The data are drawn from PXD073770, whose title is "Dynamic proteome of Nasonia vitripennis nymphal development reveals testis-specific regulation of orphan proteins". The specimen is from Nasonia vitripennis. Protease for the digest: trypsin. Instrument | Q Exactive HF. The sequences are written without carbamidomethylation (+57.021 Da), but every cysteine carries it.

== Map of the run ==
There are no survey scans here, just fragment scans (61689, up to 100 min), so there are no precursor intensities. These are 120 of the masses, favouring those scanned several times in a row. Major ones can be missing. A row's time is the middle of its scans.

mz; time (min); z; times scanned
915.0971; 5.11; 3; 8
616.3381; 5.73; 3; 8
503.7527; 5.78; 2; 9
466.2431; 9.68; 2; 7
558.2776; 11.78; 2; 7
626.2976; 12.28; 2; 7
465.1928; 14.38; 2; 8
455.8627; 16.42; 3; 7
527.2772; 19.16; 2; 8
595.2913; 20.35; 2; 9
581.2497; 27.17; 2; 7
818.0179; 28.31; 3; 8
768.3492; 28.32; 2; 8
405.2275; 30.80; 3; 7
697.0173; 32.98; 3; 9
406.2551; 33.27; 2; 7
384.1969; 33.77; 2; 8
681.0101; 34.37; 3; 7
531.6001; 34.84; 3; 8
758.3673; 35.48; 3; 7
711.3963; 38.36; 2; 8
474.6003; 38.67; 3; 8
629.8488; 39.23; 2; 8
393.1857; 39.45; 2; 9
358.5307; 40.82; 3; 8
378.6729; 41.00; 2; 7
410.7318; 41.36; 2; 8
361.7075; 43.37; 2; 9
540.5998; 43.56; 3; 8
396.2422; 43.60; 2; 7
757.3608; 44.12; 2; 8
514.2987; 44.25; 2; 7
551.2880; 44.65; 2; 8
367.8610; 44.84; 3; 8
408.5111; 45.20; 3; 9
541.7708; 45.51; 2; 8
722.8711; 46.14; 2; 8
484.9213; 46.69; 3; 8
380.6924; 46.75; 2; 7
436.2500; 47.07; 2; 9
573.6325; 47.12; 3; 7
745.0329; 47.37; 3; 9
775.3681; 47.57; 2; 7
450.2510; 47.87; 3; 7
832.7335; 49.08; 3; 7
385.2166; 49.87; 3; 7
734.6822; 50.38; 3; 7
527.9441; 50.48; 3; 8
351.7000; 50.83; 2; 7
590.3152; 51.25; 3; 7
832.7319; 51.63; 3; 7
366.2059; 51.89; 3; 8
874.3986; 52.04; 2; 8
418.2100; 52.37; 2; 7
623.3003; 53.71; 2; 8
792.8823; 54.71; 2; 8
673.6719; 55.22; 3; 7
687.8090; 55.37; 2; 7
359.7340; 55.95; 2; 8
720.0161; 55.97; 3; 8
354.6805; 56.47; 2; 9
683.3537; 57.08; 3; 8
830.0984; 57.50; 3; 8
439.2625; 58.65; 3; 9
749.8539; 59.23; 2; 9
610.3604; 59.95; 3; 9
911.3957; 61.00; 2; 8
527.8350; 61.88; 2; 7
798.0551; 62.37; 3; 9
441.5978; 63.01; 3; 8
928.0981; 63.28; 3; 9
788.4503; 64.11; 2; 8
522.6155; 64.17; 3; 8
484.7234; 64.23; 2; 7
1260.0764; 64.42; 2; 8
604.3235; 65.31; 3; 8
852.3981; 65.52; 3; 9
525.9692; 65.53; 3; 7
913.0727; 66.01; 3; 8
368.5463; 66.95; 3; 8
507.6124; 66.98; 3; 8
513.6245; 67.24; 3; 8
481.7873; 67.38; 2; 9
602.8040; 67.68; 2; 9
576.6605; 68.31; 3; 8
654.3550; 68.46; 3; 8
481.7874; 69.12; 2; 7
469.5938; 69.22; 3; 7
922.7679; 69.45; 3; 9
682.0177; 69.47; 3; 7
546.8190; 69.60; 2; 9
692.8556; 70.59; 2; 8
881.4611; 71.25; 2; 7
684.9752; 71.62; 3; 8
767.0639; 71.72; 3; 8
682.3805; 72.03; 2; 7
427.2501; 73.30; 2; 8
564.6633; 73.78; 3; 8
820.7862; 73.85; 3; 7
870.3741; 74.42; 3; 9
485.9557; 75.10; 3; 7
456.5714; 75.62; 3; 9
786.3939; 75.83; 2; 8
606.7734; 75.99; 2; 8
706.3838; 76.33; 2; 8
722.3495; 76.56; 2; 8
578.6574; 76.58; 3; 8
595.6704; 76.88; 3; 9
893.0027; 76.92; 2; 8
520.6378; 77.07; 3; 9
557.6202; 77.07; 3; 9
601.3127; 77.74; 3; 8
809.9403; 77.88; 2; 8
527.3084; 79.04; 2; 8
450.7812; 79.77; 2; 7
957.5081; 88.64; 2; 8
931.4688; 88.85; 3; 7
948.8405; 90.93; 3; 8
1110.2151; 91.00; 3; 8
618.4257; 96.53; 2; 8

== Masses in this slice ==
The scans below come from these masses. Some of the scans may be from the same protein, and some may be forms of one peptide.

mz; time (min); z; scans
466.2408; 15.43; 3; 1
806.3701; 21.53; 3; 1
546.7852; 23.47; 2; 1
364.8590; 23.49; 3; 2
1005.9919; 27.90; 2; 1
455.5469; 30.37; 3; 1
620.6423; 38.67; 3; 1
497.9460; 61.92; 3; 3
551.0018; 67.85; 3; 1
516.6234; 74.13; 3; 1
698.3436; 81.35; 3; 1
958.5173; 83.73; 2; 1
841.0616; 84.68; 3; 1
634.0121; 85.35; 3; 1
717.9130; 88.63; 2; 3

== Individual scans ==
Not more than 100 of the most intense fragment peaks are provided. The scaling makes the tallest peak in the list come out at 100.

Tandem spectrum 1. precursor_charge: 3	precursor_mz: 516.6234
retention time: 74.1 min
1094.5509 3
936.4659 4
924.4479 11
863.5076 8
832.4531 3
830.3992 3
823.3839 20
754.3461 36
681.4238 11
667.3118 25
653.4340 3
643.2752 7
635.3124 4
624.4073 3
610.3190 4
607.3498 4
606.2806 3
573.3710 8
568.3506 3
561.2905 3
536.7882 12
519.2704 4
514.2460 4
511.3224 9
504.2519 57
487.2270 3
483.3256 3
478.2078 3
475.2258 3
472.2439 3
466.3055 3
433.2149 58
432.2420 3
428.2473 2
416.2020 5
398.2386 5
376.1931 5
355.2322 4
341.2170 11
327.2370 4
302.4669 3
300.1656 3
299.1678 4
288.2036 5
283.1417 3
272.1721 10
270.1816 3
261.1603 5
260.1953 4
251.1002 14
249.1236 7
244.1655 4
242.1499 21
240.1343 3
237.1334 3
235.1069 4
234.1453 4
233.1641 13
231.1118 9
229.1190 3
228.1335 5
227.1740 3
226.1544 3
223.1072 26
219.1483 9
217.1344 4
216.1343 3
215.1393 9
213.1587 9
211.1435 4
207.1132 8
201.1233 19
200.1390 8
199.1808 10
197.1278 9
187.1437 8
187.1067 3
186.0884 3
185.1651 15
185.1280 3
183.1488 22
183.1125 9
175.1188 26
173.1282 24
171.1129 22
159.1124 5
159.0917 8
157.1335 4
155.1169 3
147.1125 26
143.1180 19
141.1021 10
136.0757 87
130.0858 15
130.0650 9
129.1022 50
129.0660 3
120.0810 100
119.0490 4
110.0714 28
Peptide call: IGAIVGLGLSYAGSNR (confident, 99%)
Protein: 26S proteasome non-ATPase regulatory subunit 2 (100121377, A0A7M7GEY0)
Peak annotations: imm Y 136.0757, y4 433.2149, y5 504.2519, y7 754.3461, y1 175.1188, y6 667.3118, b2 171.1129, b3 242.1499, a2 143.1180, b8 681.4238, int. GAIV 341.2170, y9 924.4479, b6 511.3224, int. GLG 228.1335, y3 376.1931, a4 327.2370, b4 355.2322, y10^2+ 519.2704, b7 624.4073, a6 483.3256, a8 653.4340, int. IVG 270.1816, y5-17 487.2270, y11 1094.5509

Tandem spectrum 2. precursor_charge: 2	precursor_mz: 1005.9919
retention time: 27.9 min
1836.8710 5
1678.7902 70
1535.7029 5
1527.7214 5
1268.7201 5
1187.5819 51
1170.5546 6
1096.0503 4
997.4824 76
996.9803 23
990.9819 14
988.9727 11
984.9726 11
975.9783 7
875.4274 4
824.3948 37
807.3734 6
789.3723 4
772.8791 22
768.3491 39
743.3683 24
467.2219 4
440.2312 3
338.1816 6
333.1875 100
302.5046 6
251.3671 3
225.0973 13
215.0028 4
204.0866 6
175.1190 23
Peptide call: SHLENSRPPFGGGQVDSAR (probable, 90%)
Protein: 26S proteasome non-ATPase regulatory subunit 2 (100121377, A0A7M7GEY0)
Peak annotations: y3 333.1875, precursor-17^2+ 997.4824, b16 1678.7902, y12 1187.5819, b7 824.3948, y1 175.1190, precursor-18^2+ 996.9803, y15^2+ 772.8791, b2 225.0973, b3 338.1816, b7-17 807.3734, y12-17 1170.5546, y15-17 1527.7214, b18 1836.8710, b4 467.2219, y8 789.3723

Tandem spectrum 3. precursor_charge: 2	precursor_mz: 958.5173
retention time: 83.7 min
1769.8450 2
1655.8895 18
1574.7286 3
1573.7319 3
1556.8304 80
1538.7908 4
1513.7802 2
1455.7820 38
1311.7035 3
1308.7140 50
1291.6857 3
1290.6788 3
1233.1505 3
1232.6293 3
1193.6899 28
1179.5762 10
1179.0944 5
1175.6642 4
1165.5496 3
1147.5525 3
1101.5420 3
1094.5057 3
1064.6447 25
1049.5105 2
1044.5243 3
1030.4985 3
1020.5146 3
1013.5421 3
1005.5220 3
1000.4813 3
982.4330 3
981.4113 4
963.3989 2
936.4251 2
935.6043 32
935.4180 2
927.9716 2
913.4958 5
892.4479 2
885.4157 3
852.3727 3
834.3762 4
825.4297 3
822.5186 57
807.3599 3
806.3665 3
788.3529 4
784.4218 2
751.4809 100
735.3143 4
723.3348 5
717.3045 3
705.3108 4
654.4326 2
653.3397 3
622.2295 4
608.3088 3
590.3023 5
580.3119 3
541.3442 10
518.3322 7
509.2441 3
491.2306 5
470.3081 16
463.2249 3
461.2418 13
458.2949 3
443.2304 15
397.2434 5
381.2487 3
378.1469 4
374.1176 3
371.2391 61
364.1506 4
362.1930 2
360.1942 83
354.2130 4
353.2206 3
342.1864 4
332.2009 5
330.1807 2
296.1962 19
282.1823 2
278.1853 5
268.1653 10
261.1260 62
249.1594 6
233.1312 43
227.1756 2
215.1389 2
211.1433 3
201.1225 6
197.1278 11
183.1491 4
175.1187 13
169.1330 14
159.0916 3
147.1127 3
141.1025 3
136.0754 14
Peptide call: M[+15.9949]LVTFDEELAPLAVPVR (confident, 99%)
Protein: 26S proteasome non-ATPase regulatory subunit 2 (100121377, A0A7M7GEY0)
Peak annotations: y7 751.4809, b3 360.1942, y14 1556.8304, b2 261.1260, y3 371.2391, y8 822.5186, y12 1308.7140, a2 233.1312, y13 1455.7820, y9 935.6043, y11 1193.6899, y10 1064.6447, b3-64 296.1962, y15 1655.8895, y4 470.3081, b4-18 443.2304, y1 175.1187, b4 461.2418, b2-64 197.1278, int. AVP 268.1653, y5 541.3442, int. VT 201.1225, b6 723.3348, b5-18 590.3023, a3 332.2009, b4-64 397.2434, b7-18 834.3762, y3-17 354.2130, b3-18 342.1864, int. PL-28 183.1491, int. TFD 364.1506, b10 1165.5496, b9 1094.5057, b5 608.3088, b10-64 1101.5420, int. PL 211.1433, b7 852.3727, int. PLAV 381.2487, a5 580.3119, int. APLA 353.2206, int. DEE 374.1176, y12-17 1291.6857, int. LAP 282.1823, y6 654.4326

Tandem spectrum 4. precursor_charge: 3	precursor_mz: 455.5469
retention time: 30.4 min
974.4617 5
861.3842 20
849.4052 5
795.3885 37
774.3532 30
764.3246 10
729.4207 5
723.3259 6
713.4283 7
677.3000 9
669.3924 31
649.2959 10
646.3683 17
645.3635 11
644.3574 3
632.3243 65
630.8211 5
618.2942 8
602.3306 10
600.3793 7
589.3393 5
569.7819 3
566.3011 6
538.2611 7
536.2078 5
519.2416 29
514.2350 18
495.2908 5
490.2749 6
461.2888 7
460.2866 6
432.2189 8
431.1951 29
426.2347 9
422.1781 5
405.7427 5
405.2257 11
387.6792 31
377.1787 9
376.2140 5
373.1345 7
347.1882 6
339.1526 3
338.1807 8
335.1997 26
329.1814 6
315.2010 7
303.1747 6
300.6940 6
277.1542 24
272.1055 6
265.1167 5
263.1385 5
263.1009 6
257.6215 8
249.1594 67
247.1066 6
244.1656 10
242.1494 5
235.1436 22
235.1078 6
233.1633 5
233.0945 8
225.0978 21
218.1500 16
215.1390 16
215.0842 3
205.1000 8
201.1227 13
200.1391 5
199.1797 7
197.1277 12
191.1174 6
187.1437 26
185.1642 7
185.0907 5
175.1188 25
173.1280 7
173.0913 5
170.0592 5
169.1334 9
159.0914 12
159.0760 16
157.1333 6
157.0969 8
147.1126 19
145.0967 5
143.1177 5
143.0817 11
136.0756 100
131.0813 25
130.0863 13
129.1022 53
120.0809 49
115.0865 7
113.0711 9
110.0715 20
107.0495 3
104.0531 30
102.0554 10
Peptide call: GTMTLSPYHSDR (confident, 99%)
Protein: 26S proteasome non-ATPase regulatory subunit 2 (100121377, A0A7M7GEY0)
Peak annotations: imm Y 136.0756, y6^2+ 387.6792, imm M 104.0531, y6 774.3532, y7^2+ 431.1951, y1 175.1188, a2 131.0813, y7 861.3842, imm H 110.0715, y4 514.2350, b2 159.0760, y3 377.1787, y5 677.3000, y4^2+ 257.6215, y9^2+ 538.2611, b3-18 272.1055, y8 974.4617, y5^2+ 339.1526

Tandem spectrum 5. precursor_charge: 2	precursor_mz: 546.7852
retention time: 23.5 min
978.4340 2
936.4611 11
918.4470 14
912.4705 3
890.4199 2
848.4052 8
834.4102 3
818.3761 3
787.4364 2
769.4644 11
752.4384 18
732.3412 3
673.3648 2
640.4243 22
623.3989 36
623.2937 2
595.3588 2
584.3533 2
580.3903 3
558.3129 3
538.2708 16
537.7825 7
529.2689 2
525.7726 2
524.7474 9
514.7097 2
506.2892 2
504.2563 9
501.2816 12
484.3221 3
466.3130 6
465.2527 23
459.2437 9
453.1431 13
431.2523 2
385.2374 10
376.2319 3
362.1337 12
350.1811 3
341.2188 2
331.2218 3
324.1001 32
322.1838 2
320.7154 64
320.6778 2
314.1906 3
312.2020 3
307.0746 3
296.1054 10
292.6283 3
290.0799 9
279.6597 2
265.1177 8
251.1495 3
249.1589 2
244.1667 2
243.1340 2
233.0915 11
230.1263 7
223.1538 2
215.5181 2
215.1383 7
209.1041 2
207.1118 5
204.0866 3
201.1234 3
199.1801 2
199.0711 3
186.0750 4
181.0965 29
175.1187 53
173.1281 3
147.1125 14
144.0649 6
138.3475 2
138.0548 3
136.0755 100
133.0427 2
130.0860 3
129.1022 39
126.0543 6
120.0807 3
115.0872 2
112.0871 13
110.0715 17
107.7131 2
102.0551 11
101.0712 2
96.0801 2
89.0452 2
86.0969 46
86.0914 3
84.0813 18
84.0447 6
Peptide call: YCEPVIRR (confident, 99%)
Protein: 26S proteasome non-ATPase regulatory subunit 2 (100121377, A0A7M7GEY0)
Peak annotations: imm Y 136.0755, y5^2+ 320.7154, y1 175.1187, imm L/I 86.0969, y5-17 623.3989, b2 324.1001, y7^2+ 465.2527, y5 640.4243, y6-17 752.4384, precursor-17^2+ 538.2708, b7 918.4470, imm R-17 112.0871, b3 453.1431, imm E 102.0551, y6 769.4644, y6^2+ 385.2374, a2 296.1054, int. CE 290.0799, precursor-18^2+ 537.7825, imm E-18 84.0447, int. PVIR 466.3130, y7-17 912.4705, y2-17 314.1906, y6-18^2+ 376.2319, y2 331.2218, y5-17^2+ 312.2020, imm C(cam) 133.0427
Looks chimeric with: HLAHVYADNNPTMR (3+, m/z 546.93): b2 251.1495, b4 459.2437, y4 504.2563, b5 558.3129, y6 732.3412

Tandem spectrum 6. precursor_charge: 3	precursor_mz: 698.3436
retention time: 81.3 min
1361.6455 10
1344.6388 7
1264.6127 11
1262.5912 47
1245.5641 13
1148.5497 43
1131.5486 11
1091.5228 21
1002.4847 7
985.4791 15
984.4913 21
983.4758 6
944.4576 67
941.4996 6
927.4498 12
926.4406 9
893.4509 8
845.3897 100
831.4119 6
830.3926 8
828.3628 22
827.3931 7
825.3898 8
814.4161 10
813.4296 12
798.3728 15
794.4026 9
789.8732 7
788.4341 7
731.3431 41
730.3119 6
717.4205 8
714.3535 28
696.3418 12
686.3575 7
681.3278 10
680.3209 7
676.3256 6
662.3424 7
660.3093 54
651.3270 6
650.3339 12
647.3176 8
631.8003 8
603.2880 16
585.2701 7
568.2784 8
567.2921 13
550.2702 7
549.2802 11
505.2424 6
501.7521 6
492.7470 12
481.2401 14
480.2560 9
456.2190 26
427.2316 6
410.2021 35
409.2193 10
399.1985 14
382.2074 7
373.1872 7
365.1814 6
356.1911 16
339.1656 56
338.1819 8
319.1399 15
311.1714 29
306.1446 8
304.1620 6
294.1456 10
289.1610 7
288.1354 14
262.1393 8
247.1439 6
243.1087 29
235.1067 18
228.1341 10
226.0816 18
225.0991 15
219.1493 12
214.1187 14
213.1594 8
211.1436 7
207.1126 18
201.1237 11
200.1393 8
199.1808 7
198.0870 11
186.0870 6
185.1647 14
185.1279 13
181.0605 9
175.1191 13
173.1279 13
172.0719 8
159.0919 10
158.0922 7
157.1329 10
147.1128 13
Peptide call: QNLAASFVNGFVNAGFGHDK (confident, 99%)
Protein: 26S proteasome non-ATPase regulatory subunit 2 (100121377, A0A7M7GEY0)
Peak annotations: y8 845.3897, y9 944.4576, b3-17 339.1656, y6 660.3093, y12 1262.5912, y11 1148.5497, y7 731.3431, b4-17 410.2021, b2 243.1087, b7-18 714.3535, y4 456.2190, y8-17 828.3628, y10 1091.5228, b10-18 984.4913, b2-17 226.0816, int. SF-28 207.1126, int. SF 235.1067, y5 603.2880, b3 356.1911, b10-17 985.4791, b2-18 225.0991, y15^2+ 798.3728, int. NGF 319.1399, b5-17 481.2401, int. ASF-18 288.1354, y3 399.1985, int. VN 214.1187, y12-17 1245.5641, y1 147.1128, int. LA 185.1279, b6-18 567.2921, int. FV-28 219.1493, b8-18 813.4296, b11-18 1131.5486, y13 1361.6455, b4-18 409.2193, int. LA-28 157.1329, int. NL 228.1341, y13^2+ 681.3278, b8-17 814.4161, b5-18 480.2560, y9-18 926.4406, int. ASF 306.1446, int. NL-28 200.1393, int. NG 172.0719, y2 262.1393, b6-17 568.2784, y16-17^2+ 825.3898, b3-18 338.1819, y12^2+ 631.8003, y15-17^2+ 789.8732, int. NA-28 158.0922, y13-17 1344.6388, y5-18 585.2701, b4 427.2316, int. NA 186.0870, int. FV 247.1439

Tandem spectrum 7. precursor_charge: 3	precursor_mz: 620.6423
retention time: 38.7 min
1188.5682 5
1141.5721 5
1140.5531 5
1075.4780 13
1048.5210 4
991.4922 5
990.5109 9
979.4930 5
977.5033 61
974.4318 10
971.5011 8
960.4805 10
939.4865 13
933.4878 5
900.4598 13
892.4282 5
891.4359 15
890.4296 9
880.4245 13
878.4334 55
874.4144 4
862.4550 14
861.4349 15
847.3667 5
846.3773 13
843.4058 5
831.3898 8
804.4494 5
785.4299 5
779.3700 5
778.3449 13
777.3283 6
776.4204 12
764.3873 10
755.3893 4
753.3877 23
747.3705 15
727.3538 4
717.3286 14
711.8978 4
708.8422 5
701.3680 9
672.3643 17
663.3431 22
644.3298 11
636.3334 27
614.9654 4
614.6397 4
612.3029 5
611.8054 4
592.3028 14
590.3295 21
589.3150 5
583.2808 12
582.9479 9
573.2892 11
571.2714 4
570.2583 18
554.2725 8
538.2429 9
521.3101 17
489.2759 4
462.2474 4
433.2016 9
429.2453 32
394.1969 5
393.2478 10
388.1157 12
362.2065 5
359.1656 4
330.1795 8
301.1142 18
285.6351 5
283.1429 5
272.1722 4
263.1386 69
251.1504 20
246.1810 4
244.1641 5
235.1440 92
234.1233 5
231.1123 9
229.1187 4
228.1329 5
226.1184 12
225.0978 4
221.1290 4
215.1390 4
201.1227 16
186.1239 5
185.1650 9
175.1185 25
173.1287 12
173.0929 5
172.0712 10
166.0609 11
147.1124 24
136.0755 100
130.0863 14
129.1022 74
Peptide call: LSDKEVITQEFHEER (confident, 99%)
Protein: GRIP domain-containing protein (A0A7M7LLF4)
Peak annotations: y1 175.1185, y4 570.2583, b6 672.3643, b2 201.1227, y5 717.3286, y8 1075.4780, y6 846.3773, a2 173.1287, y14^3+ isotope 583.2808, y10^2+ 644.3298, b5 573.2892, y7 974.4318, y12-17^2+ 764.3873, y8^2+ 538.2429, y14^3+ 582.9479, y3 433.2016, y9 1188.5682, y4^2+ 285.6351, b14^2+ 843.4058, b7 785.4299, y11^2+ 708.8422, y5^2+ 359.1656, precursor-18^3+ 614.6397, precursor-17^3+ 614.9654

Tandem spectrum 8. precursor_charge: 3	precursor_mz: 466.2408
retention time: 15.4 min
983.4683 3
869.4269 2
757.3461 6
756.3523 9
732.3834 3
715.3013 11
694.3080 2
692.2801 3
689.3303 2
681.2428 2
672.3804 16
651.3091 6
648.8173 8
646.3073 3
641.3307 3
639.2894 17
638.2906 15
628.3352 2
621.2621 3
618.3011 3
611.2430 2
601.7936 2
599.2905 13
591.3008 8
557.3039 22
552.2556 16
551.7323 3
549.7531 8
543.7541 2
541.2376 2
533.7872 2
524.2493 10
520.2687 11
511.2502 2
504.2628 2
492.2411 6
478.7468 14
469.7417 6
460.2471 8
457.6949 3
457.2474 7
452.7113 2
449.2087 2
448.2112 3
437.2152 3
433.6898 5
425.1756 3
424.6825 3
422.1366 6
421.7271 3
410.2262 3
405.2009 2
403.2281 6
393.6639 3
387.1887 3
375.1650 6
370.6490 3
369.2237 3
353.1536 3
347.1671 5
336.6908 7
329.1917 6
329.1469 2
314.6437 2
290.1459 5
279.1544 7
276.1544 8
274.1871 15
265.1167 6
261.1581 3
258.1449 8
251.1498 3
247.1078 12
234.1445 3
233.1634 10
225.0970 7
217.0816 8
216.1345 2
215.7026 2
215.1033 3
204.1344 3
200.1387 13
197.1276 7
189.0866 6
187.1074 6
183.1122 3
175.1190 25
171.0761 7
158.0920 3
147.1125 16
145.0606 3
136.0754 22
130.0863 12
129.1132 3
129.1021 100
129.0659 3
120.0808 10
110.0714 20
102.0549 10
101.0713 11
Peptide call: AKVDNIDHVEEK (confident, 99%)
Protein: CYTH domain-containing protein (100113687, A0A7M7G1D1)
Peak annotations: y1-18 129.1021, imm H 110.0714, y1 147.1125, b2 200.1387, y10^2+ 599.2905, y1-17 130.0863, imm E 102.0549, y6 756.3523, y2 276.1544, y9^2+ 549.7531, y2-18 258.1449, y8^2+ 492.2411, b2-17 183.1122, y3-18 387.1887, y8 983.4683, y5 641.3307, y7 869.4269, y4 504.2628, y3 405.2009, b5-17 511.2502, y9-17^2+ 541.2376

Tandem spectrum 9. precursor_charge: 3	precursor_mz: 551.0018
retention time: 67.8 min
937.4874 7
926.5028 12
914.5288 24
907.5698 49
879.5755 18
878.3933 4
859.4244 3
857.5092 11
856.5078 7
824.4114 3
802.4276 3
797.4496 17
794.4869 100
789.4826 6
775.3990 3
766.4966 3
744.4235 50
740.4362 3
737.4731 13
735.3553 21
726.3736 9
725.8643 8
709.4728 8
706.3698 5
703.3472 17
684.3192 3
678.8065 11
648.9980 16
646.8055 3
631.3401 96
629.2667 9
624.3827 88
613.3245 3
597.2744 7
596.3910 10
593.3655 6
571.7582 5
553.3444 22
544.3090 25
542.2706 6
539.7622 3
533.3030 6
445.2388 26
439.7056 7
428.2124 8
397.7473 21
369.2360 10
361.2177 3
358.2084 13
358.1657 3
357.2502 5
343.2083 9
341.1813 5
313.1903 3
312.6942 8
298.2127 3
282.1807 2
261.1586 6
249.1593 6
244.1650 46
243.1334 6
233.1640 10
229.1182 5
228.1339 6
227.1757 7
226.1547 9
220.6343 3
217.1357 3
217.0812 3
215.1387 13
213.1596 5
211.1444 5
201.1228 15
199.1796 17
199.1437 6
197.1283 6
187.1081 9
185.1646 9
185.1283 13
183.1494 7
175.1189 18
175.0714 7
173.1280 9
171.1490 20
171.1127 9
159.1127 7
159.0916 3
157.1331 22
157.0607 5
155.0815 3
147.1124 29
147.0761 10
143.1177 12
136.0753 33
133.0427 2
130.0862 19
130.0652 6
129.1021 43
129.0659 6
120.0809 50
Peptide call: RSVPLALGLISVSNPK (confident, 99%)
Protein: 26S proteasome non-ATPase regulatory subunit 2 (100121377, A0A7M7GEY0)
Peak annotations: b8 794.4869, y6 631.3401, b6 624.3827, y7 744.4235, b9 907.5698, y2 244.1650, y1-18 129.1021, y1 147.1124, y4 445.2388, y5 544.3090, y9 914.5288, b5 553.3444, int. LA-28 157.1331, b8^2+ 397.7473, y1-17 130.0862, a9 879.5755, int. LI-28 199.1796, int. IS 201.1228, y3 358.2084, int. LA 185.1283, int. LG-28 143.1177, y8 857.5092, a6 596.3910, b7^2+ 369.2360, int. LG 171.1127, int. IS-28 173.1280, int. SV 187.1081, y2-18 226.1547, b3 343.2083, b6^2+ 312.6942, y4-17 428.2124, int. PL-28 183.1494, int. SV-28 159.1127, int. LI 227.1757, int. VP 197.1283, y3-17 341.1813, int. PL 211.1444, int. LAL 298.2127, y6-18 613.3245, a8 766.4966, b4^2+ 220.6343, int. PLA 282.1807

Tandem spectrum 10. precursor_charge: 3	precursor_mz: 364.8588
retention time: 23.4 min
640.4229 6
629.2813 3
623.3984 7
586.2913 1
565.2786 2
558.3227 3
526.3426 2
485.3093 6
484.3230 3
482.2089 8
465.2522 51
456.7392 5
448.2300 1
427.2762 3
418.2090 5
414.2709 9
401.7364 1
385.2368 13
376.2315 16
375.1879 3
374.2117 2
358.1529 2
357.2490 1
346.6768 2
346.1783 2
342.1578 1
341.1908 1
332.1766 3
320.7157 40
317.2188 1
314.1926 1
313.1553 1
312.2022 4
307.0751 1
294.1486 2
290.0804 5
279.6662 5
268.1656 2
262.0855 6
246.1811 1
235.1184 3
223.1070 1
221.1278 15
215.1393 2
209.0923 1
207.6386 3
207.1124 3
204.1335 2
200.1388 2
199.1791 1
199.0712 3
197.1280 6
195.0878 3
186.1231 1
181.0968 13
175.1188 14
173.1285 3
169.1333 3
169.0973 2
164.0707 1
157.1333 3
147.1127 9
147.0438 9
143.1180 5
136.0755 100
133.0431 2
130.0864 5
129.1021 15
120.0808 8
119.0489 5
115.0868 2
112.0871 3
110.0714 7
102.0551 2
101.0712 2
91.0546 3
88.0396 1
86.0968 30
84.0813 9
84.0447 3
Same neutral mass as scan 5, in a different charge state and at about the same time. The peaks in common include scan 5's y1, y5, y5^2+, y6^2+ and y7^2+.
Peptide call: YCEPVIRR (confident, 99%)
Protein: 26S proteasome non-ATPase regulatory subunit 2 (100121377, A0A7M7GEY0)
Peak annotations: imm Y 136.0755, y7^2+ 465.2522, y5^2+ 320.7157, imm L/I 86.0968, y6-18^2+ 376.2315, y1 175.1188, y6^2+ 385.2368, y5-17 623.3984, int. CE-28 262.0855, int. PV 197.1280, y5 640.4229, y7-17^2+ 456.7392, int. CE 290.0804, y5-17^2+ 312.2022, imm E-18 84.0447, int. PV-28 169.1333, imm R-17 112.0871, y3-17 427.2762, imm C(cam) 133.0431, y4-17 526.3426, imm E 102.0551, y2-17 314.1926

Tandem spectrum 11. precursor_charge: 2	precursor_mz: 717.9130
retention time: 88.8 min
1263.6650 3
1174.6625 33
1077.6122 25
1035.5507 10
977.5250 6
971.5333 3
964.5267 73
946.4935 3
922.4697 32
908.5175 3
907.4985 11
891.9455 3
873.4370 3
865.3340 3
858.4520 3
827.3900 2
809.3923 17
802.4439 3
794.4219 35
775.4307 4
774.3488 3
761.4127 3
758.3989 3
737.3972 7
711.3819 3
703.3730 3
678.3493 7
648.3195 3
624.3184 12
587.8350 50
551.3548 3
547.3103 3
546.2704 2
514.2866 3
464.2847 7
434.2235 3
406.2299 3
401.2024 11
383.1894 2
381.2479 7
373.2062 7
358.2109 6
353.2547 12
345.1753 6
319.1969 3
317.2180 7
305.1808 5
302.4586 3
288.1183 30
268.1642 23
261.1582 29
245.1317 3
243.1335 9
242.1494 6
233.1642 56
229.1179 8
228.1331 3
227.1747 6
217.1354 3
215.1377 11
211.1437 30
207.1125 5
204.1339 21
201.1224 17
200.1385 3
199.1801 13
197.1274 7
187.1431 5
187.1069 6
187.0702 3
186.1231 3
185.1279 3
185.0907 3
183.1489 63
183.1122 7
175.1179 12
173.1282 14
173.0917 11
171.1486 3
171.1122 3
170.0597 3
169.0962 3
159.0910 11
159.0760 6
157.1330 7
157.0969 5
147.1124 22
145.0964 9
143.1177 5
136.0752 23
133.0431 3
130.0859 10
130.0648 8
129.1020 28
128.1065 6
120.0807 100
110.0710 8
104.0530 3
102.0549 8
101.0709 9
Peptide call: FLPLGLGLCFLGK (confident, 99%)
Protein: 26S proteasome non-ATPase regulatory subunit 2 (100121377, A0A7M7GEY0)
Peak annotations: imm F 120.0807, y9 964.5267, int. LP-28 183.1489, a2 233.1642, y11^2+ 587.8350, y7 794.4219, y11 1174.6625, int. LP 211.1437, b2 261.1582, y1-18 129.1020, y10 1077.6122, int. PLG 268.1642, y1 147.1124, y2 204.1339, y5 624.3184, y8 907.4985, y1-17 130.0859, y6 737.3972, int. LPLG 381.2479, y4 464.2847, y3 317.2180, b3 358.2109, y2-17 187.1069, int. LG-28 143.1177, int. GLG 228.1331, int. LG 171.1122, b9 971.5333, y2-18 186.1231, int. PLGLGL 551.3548, imm C(cam) 133.0431

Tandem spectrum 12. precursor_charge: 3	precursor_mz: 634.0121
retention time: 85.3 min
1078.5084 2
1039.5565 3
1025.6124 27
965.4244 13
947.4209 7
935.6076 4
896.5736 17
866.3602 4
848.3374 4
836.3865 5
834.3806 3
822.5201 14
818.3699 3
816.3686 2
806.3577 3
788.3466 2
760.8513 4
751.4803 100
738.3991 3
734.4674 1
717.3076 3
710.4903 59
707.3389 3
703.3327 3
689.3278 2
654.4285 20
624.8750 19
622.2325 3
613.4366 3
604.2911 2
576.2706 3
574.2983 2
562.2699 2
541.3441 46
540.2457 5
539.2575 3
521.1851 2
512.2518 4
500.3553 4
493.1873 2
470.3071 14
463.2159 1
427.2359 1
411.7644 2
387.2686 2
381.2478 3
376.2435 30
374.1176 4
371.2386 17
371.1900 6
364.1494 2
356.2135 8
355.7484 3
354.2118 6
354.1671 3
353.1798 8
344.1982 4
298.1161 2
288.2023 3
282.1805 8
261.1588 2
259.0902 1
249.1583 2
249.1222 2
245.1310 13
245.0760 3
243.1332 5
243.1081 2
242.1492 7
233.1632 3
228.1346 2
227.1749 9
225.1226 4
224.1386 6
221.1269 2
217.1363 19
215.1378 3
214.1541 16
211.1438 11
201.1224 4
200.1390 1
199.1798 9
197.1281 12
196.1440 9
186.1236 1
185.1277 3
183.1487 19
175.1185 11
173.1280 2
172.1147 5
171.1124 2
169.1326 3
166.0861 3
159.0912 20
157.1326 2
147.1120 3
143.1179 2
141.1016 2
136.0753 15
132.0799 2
Against scan 3, this peptide measures about 16.01 Da lighter. Shared peaks include scan 3's y1, y3, y4, y5, y6, y7, y8 and y9. Moved by the same mass: scan 3's b3 to 344.1982, b6 to 707.3389, b7 to 836.3865, b9 to 1078.5084.
Peptide call: MLVTFDEELAPLAVPVR (confident, 99%)
Protein: 26S proteasome non-ATPase regulatory subunit 2 (100121377, A0A7M7GEY0)
Peak annotations: y7 751.4803, y5 541.3441, y7^2+ 376.2435, y6 654.4285, int. PL-28 183.1487, a2 217.1363, y3 371.2386, y4 470.3071, y8 822.5201, b2 245.1310, b8 965.4244, int. VP 197.1281, int. PL 211.1438, y1 175.1185, int. LAP 282.1805, b8-18 947.4209, y3-17 354.2118, int. EL 243.1332, b7 836.3865, int. VT 201.1224, int. EL-18 225.1226, y9 935.6076, int. DEE 374.1176, b3 344.1982, int. EL-28 215.1378, int. LA 185.1277, int. PLAV 381.2478, b6 707.3389, int. VP-28 169.1326, int. DE 245.0760, b7-18 818.3699, b5-18 574.2983, int. TF-28 221.1269, b6-18 689.3278, int. TFD 364.1494, int. VT-28 173.1280, b9 1078.5084, int. FDEE 521.1851, int. TF 249.1222, int. LA-28 157.1326, int. AV 171.1124, y8^2+ 411.7644, int. AV-28 143.1179, int. EE 259.0902, b4-18 427.2359, int. VTFD 463.2159, y3^2+ 186.1236

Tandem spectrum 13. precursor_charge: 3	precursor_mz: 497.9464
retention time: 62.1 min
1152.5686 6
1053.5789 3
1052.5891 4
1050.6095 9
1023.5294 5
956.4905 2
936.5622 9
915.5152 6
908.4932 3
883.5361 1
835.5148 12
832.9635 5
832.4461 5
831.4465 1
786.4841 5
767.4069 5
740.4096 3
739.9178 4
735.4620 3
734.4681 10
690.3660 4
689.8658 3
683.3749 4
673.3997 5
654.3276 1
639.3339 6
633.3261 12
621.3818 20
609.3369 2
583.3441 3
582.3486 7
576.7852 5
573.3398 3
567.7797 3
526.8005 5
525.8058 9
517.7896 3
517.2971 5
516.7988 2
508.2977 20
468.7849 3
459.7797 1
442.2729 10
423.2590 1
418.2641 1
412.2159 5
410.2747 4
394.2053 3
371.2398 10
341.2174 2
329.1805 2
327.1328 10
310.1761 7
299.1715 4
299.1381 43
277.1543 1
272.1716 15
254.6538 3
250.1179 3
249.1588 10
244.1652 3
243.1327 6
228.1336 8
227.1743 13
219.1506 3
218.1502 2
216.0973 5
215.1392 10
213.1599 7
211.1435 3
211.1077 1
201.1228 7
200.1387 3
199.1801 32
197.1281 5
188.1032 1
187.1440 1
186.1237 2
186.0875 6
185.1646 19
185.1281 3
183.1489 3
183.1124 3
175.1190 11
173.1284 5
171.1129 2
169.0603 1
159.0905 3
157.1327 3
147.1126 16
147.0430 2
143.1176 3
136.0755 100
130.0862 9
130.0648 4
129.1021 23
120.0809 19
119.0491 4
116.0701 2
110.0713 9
Peptide call: LLIEDGNKWLYK (confident, 99%)
Protein: 26S proteasome non-ATPase regulatory subunit 2 (100121377, A0A7M7GEY0)
Peak annotations: imm Y 136.0755, a2 199.1801, y1-18 129.1021, y1 147.1126, b2 227.1743, y10^2+ 633.3261, y1-17 130.0862, y2 310.1761, y9 1152.5686, y8 1023.5294, y9^2+ 576.7852, y11^2+ isotope 690.3660, y9-18^2+ 567.7797, y7 908.4932, y11^2+ 689.8658, imm W 159.0905, y4 609.3369, y3 423.2590

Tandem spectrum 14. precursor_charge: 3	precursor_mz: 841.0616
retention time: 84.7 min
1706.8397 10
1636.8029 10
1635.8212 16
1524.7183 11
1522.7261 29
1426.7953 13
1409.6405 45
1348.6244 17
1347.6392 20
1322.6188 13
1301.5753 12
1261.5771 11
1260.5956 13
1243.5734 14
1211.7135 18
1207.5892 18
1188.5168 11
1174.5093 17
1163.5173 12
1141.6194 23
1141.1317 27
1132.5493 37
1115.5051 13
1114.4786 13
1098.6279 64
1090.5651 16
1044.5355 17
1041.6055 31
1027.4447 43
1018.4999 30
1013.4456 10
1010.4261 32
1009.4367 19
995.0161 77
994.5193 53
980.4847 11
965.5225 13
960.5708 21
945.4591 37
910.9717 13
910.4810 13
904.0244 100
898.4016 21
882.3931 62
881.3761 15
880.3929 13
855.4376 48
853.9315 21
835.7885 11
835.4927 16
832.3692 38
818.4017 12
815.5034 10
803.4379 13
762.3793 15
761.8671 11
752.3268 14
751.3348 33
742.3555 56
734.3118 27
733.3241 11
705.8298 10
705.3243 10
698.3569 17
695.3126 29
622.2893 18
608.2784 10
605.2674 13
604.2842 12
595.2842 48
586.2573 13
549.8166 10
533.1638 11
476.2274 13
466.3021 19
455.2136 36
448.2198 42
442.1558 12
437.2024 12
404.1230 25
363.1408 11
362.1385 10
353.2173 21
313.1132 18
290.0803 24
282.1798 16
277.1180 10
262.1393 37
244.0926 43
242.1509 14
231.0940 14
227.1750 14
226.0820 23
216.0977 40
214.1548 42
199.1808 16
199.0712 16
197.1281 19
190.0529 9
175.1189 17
Peptide call: NECEPALALLSDYVLHSSNTMR selected as M+1 (probable, 90%)
Protein: 26S proteasome non-ATPase regulatory subunit 2 (100121377, A0A7M7GEY0)
Peak annotations: y18^2+ isotope 995.0161, y18^2+ 994.5193, y10-18^2+ 595.2842, y12 1409.6405, b2 244.0926, a2 216.0977, y7 832.3692, y8 945.4591, y6 695.3126, y13 1522.7261, b3 404.1230, b2-18 226.0820, int. PALA 353.2173, y15^2+ 853.9315, int. PALAL 466.3021, y10 1207.5892, y9 1044.5355, y1 175.1189, y14 1635.8212, int. PAL 282.1798, y16^2+ 910.4810, y11 1322.6188, y14^2+ 818.4017, y13^2+ 761.8671, b4 533.1638, y12^2+ isotope 705.8298, y5 608.2784, y15 1706.8397, y12^2+ 705.3243
Looks chimeric with: QHNLEEFEFSQNYLFFWDK (3+, m/z 841.05): y2 262.1393, y3 448.2198, b5 622.2893, y5 742.3555, b6 751.3348, y6 855.4376, b7 898.4016, y7 1018.4999, b8 1027.4447, y8 1132.5493, b9 1174.5093, y9 1260.5956, y10 1347.6392

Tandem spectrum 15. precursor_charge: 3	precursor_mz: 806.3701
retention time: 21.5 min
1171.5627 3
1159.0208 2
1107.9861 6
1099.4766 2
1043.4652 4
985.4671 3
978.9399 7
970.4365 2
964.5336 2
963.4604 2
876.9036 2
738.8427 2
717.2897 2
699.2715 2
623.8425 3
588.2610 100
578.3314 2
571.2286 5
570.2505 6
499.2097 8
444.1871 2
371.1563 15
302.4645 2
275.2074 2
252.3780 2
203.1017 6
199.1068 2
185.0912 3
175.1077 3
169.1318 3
Peptide call: TTEEGEQTDKITNECENYKK (probable, 85%); none of these (unlikely, 15%)
Protein: GRIP domain-containing protein (A0A7M7LLF4)
Peak annotations: y16^2+ 978.9399, b2 203.1017, y18^2+ 1107.9861, y17^2+ 1043.4652, a2 175.1077, b2-18 185.0912, y2 275.2074, y7 970.4365, y18-17^2+ 1099.4766, y14-18^2+ 876.9036

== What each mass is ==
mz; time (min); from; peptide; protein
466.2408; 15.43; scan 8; AKVDNIDHVEEK; CYTH domain-containing protein (A0A7M7G1D1)
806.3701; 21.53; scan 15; TTEEGEQTDKITNECENYKK; GRIP domain-containing protein (A0A7M7LLF4)
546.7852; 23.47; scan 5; YCEPVIRR; 26S proteasome non-ATPase regulatory subunit 2 (A0A7M7GEY0)
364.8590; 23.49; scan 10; YCEPVIRR; 26S proteasome non-ATPase regulatory subunit 2 (A0A7M7GEY0)
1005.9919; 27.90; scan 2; SHLENSRPPFGGGQVDSAR; 26S proteasome non-ATPase regulatory subunit 2 (A0A7M7GEY0)
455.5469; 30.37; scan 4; GTMTLSPYHSDR; 26S proteasome non-ATPase regulatory subunit 2 (A0A7M7GEY0)
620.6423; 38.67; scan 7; LSDKEVITQEFHEER; GRIP domain-containing protein (A0A7M7LLF4)
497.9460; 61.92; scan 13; LLIEDGNKWLYK; 26S proteasome non-ATPase regulatory subunit 2 (A0A7M7GEY0)
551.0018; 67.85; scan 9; RSVPLALGLISVSNPK; 26S proteasome non-ATPase regulatory subunit 2 (A0A7M7GEY0)
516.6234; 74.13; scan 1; IGAIVGLGLSYAGSNR; 26S proteasome non-ATPase regulatory subunit 2 (A0A7M7GEY0)
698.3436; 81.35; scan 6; QNLAASFVNGFVNAGFGHDK; 26S proteasome non-ATPase regulatory subunit 2 (A0A7M7GEY0)
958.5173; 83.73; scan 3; M[+15.9949]LVTFDEELAPLAVPVR; 26S proteasome non-ATPase regulatory subunit 2 (A0A7M7GEY0)
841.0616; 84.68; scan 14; NECEPALALLSDYVLHSSNTMR selected as M+1; 26S proteasome non-ATPase regulatory subunit 2 (A0A7M7GEY0)
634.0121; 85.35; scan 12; MLVTFDEELAPLAVPVR; 26S proteasome non-ATPase regulatory subunit 2 (A0A7M7GEY0)
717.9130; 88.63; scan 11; FLPLGLGLCFLGK; 26S proteasome non-ATPase regulatory subunit 2 (A0A7M7GEY0)

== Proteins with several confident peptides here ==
- Scans 1, 2, 3, 4, 5, 6, 9, 10, 11, 12, 13 and 14: 10 peptides of 26S proteasome non-ATPase regulatory subunit 2 (100121377, A0A7M7GEY0). These scans cover residues 334-384, 440-477, 540-552, 667-689, 760-771 and 815-831 of its 893 residues.
- Scans 7 and 15: 2 peptides of GRIP domain-containing protein (A0A7M7LLF4). These scans cover residues 847-861 and 896-915 of its 1643 residues.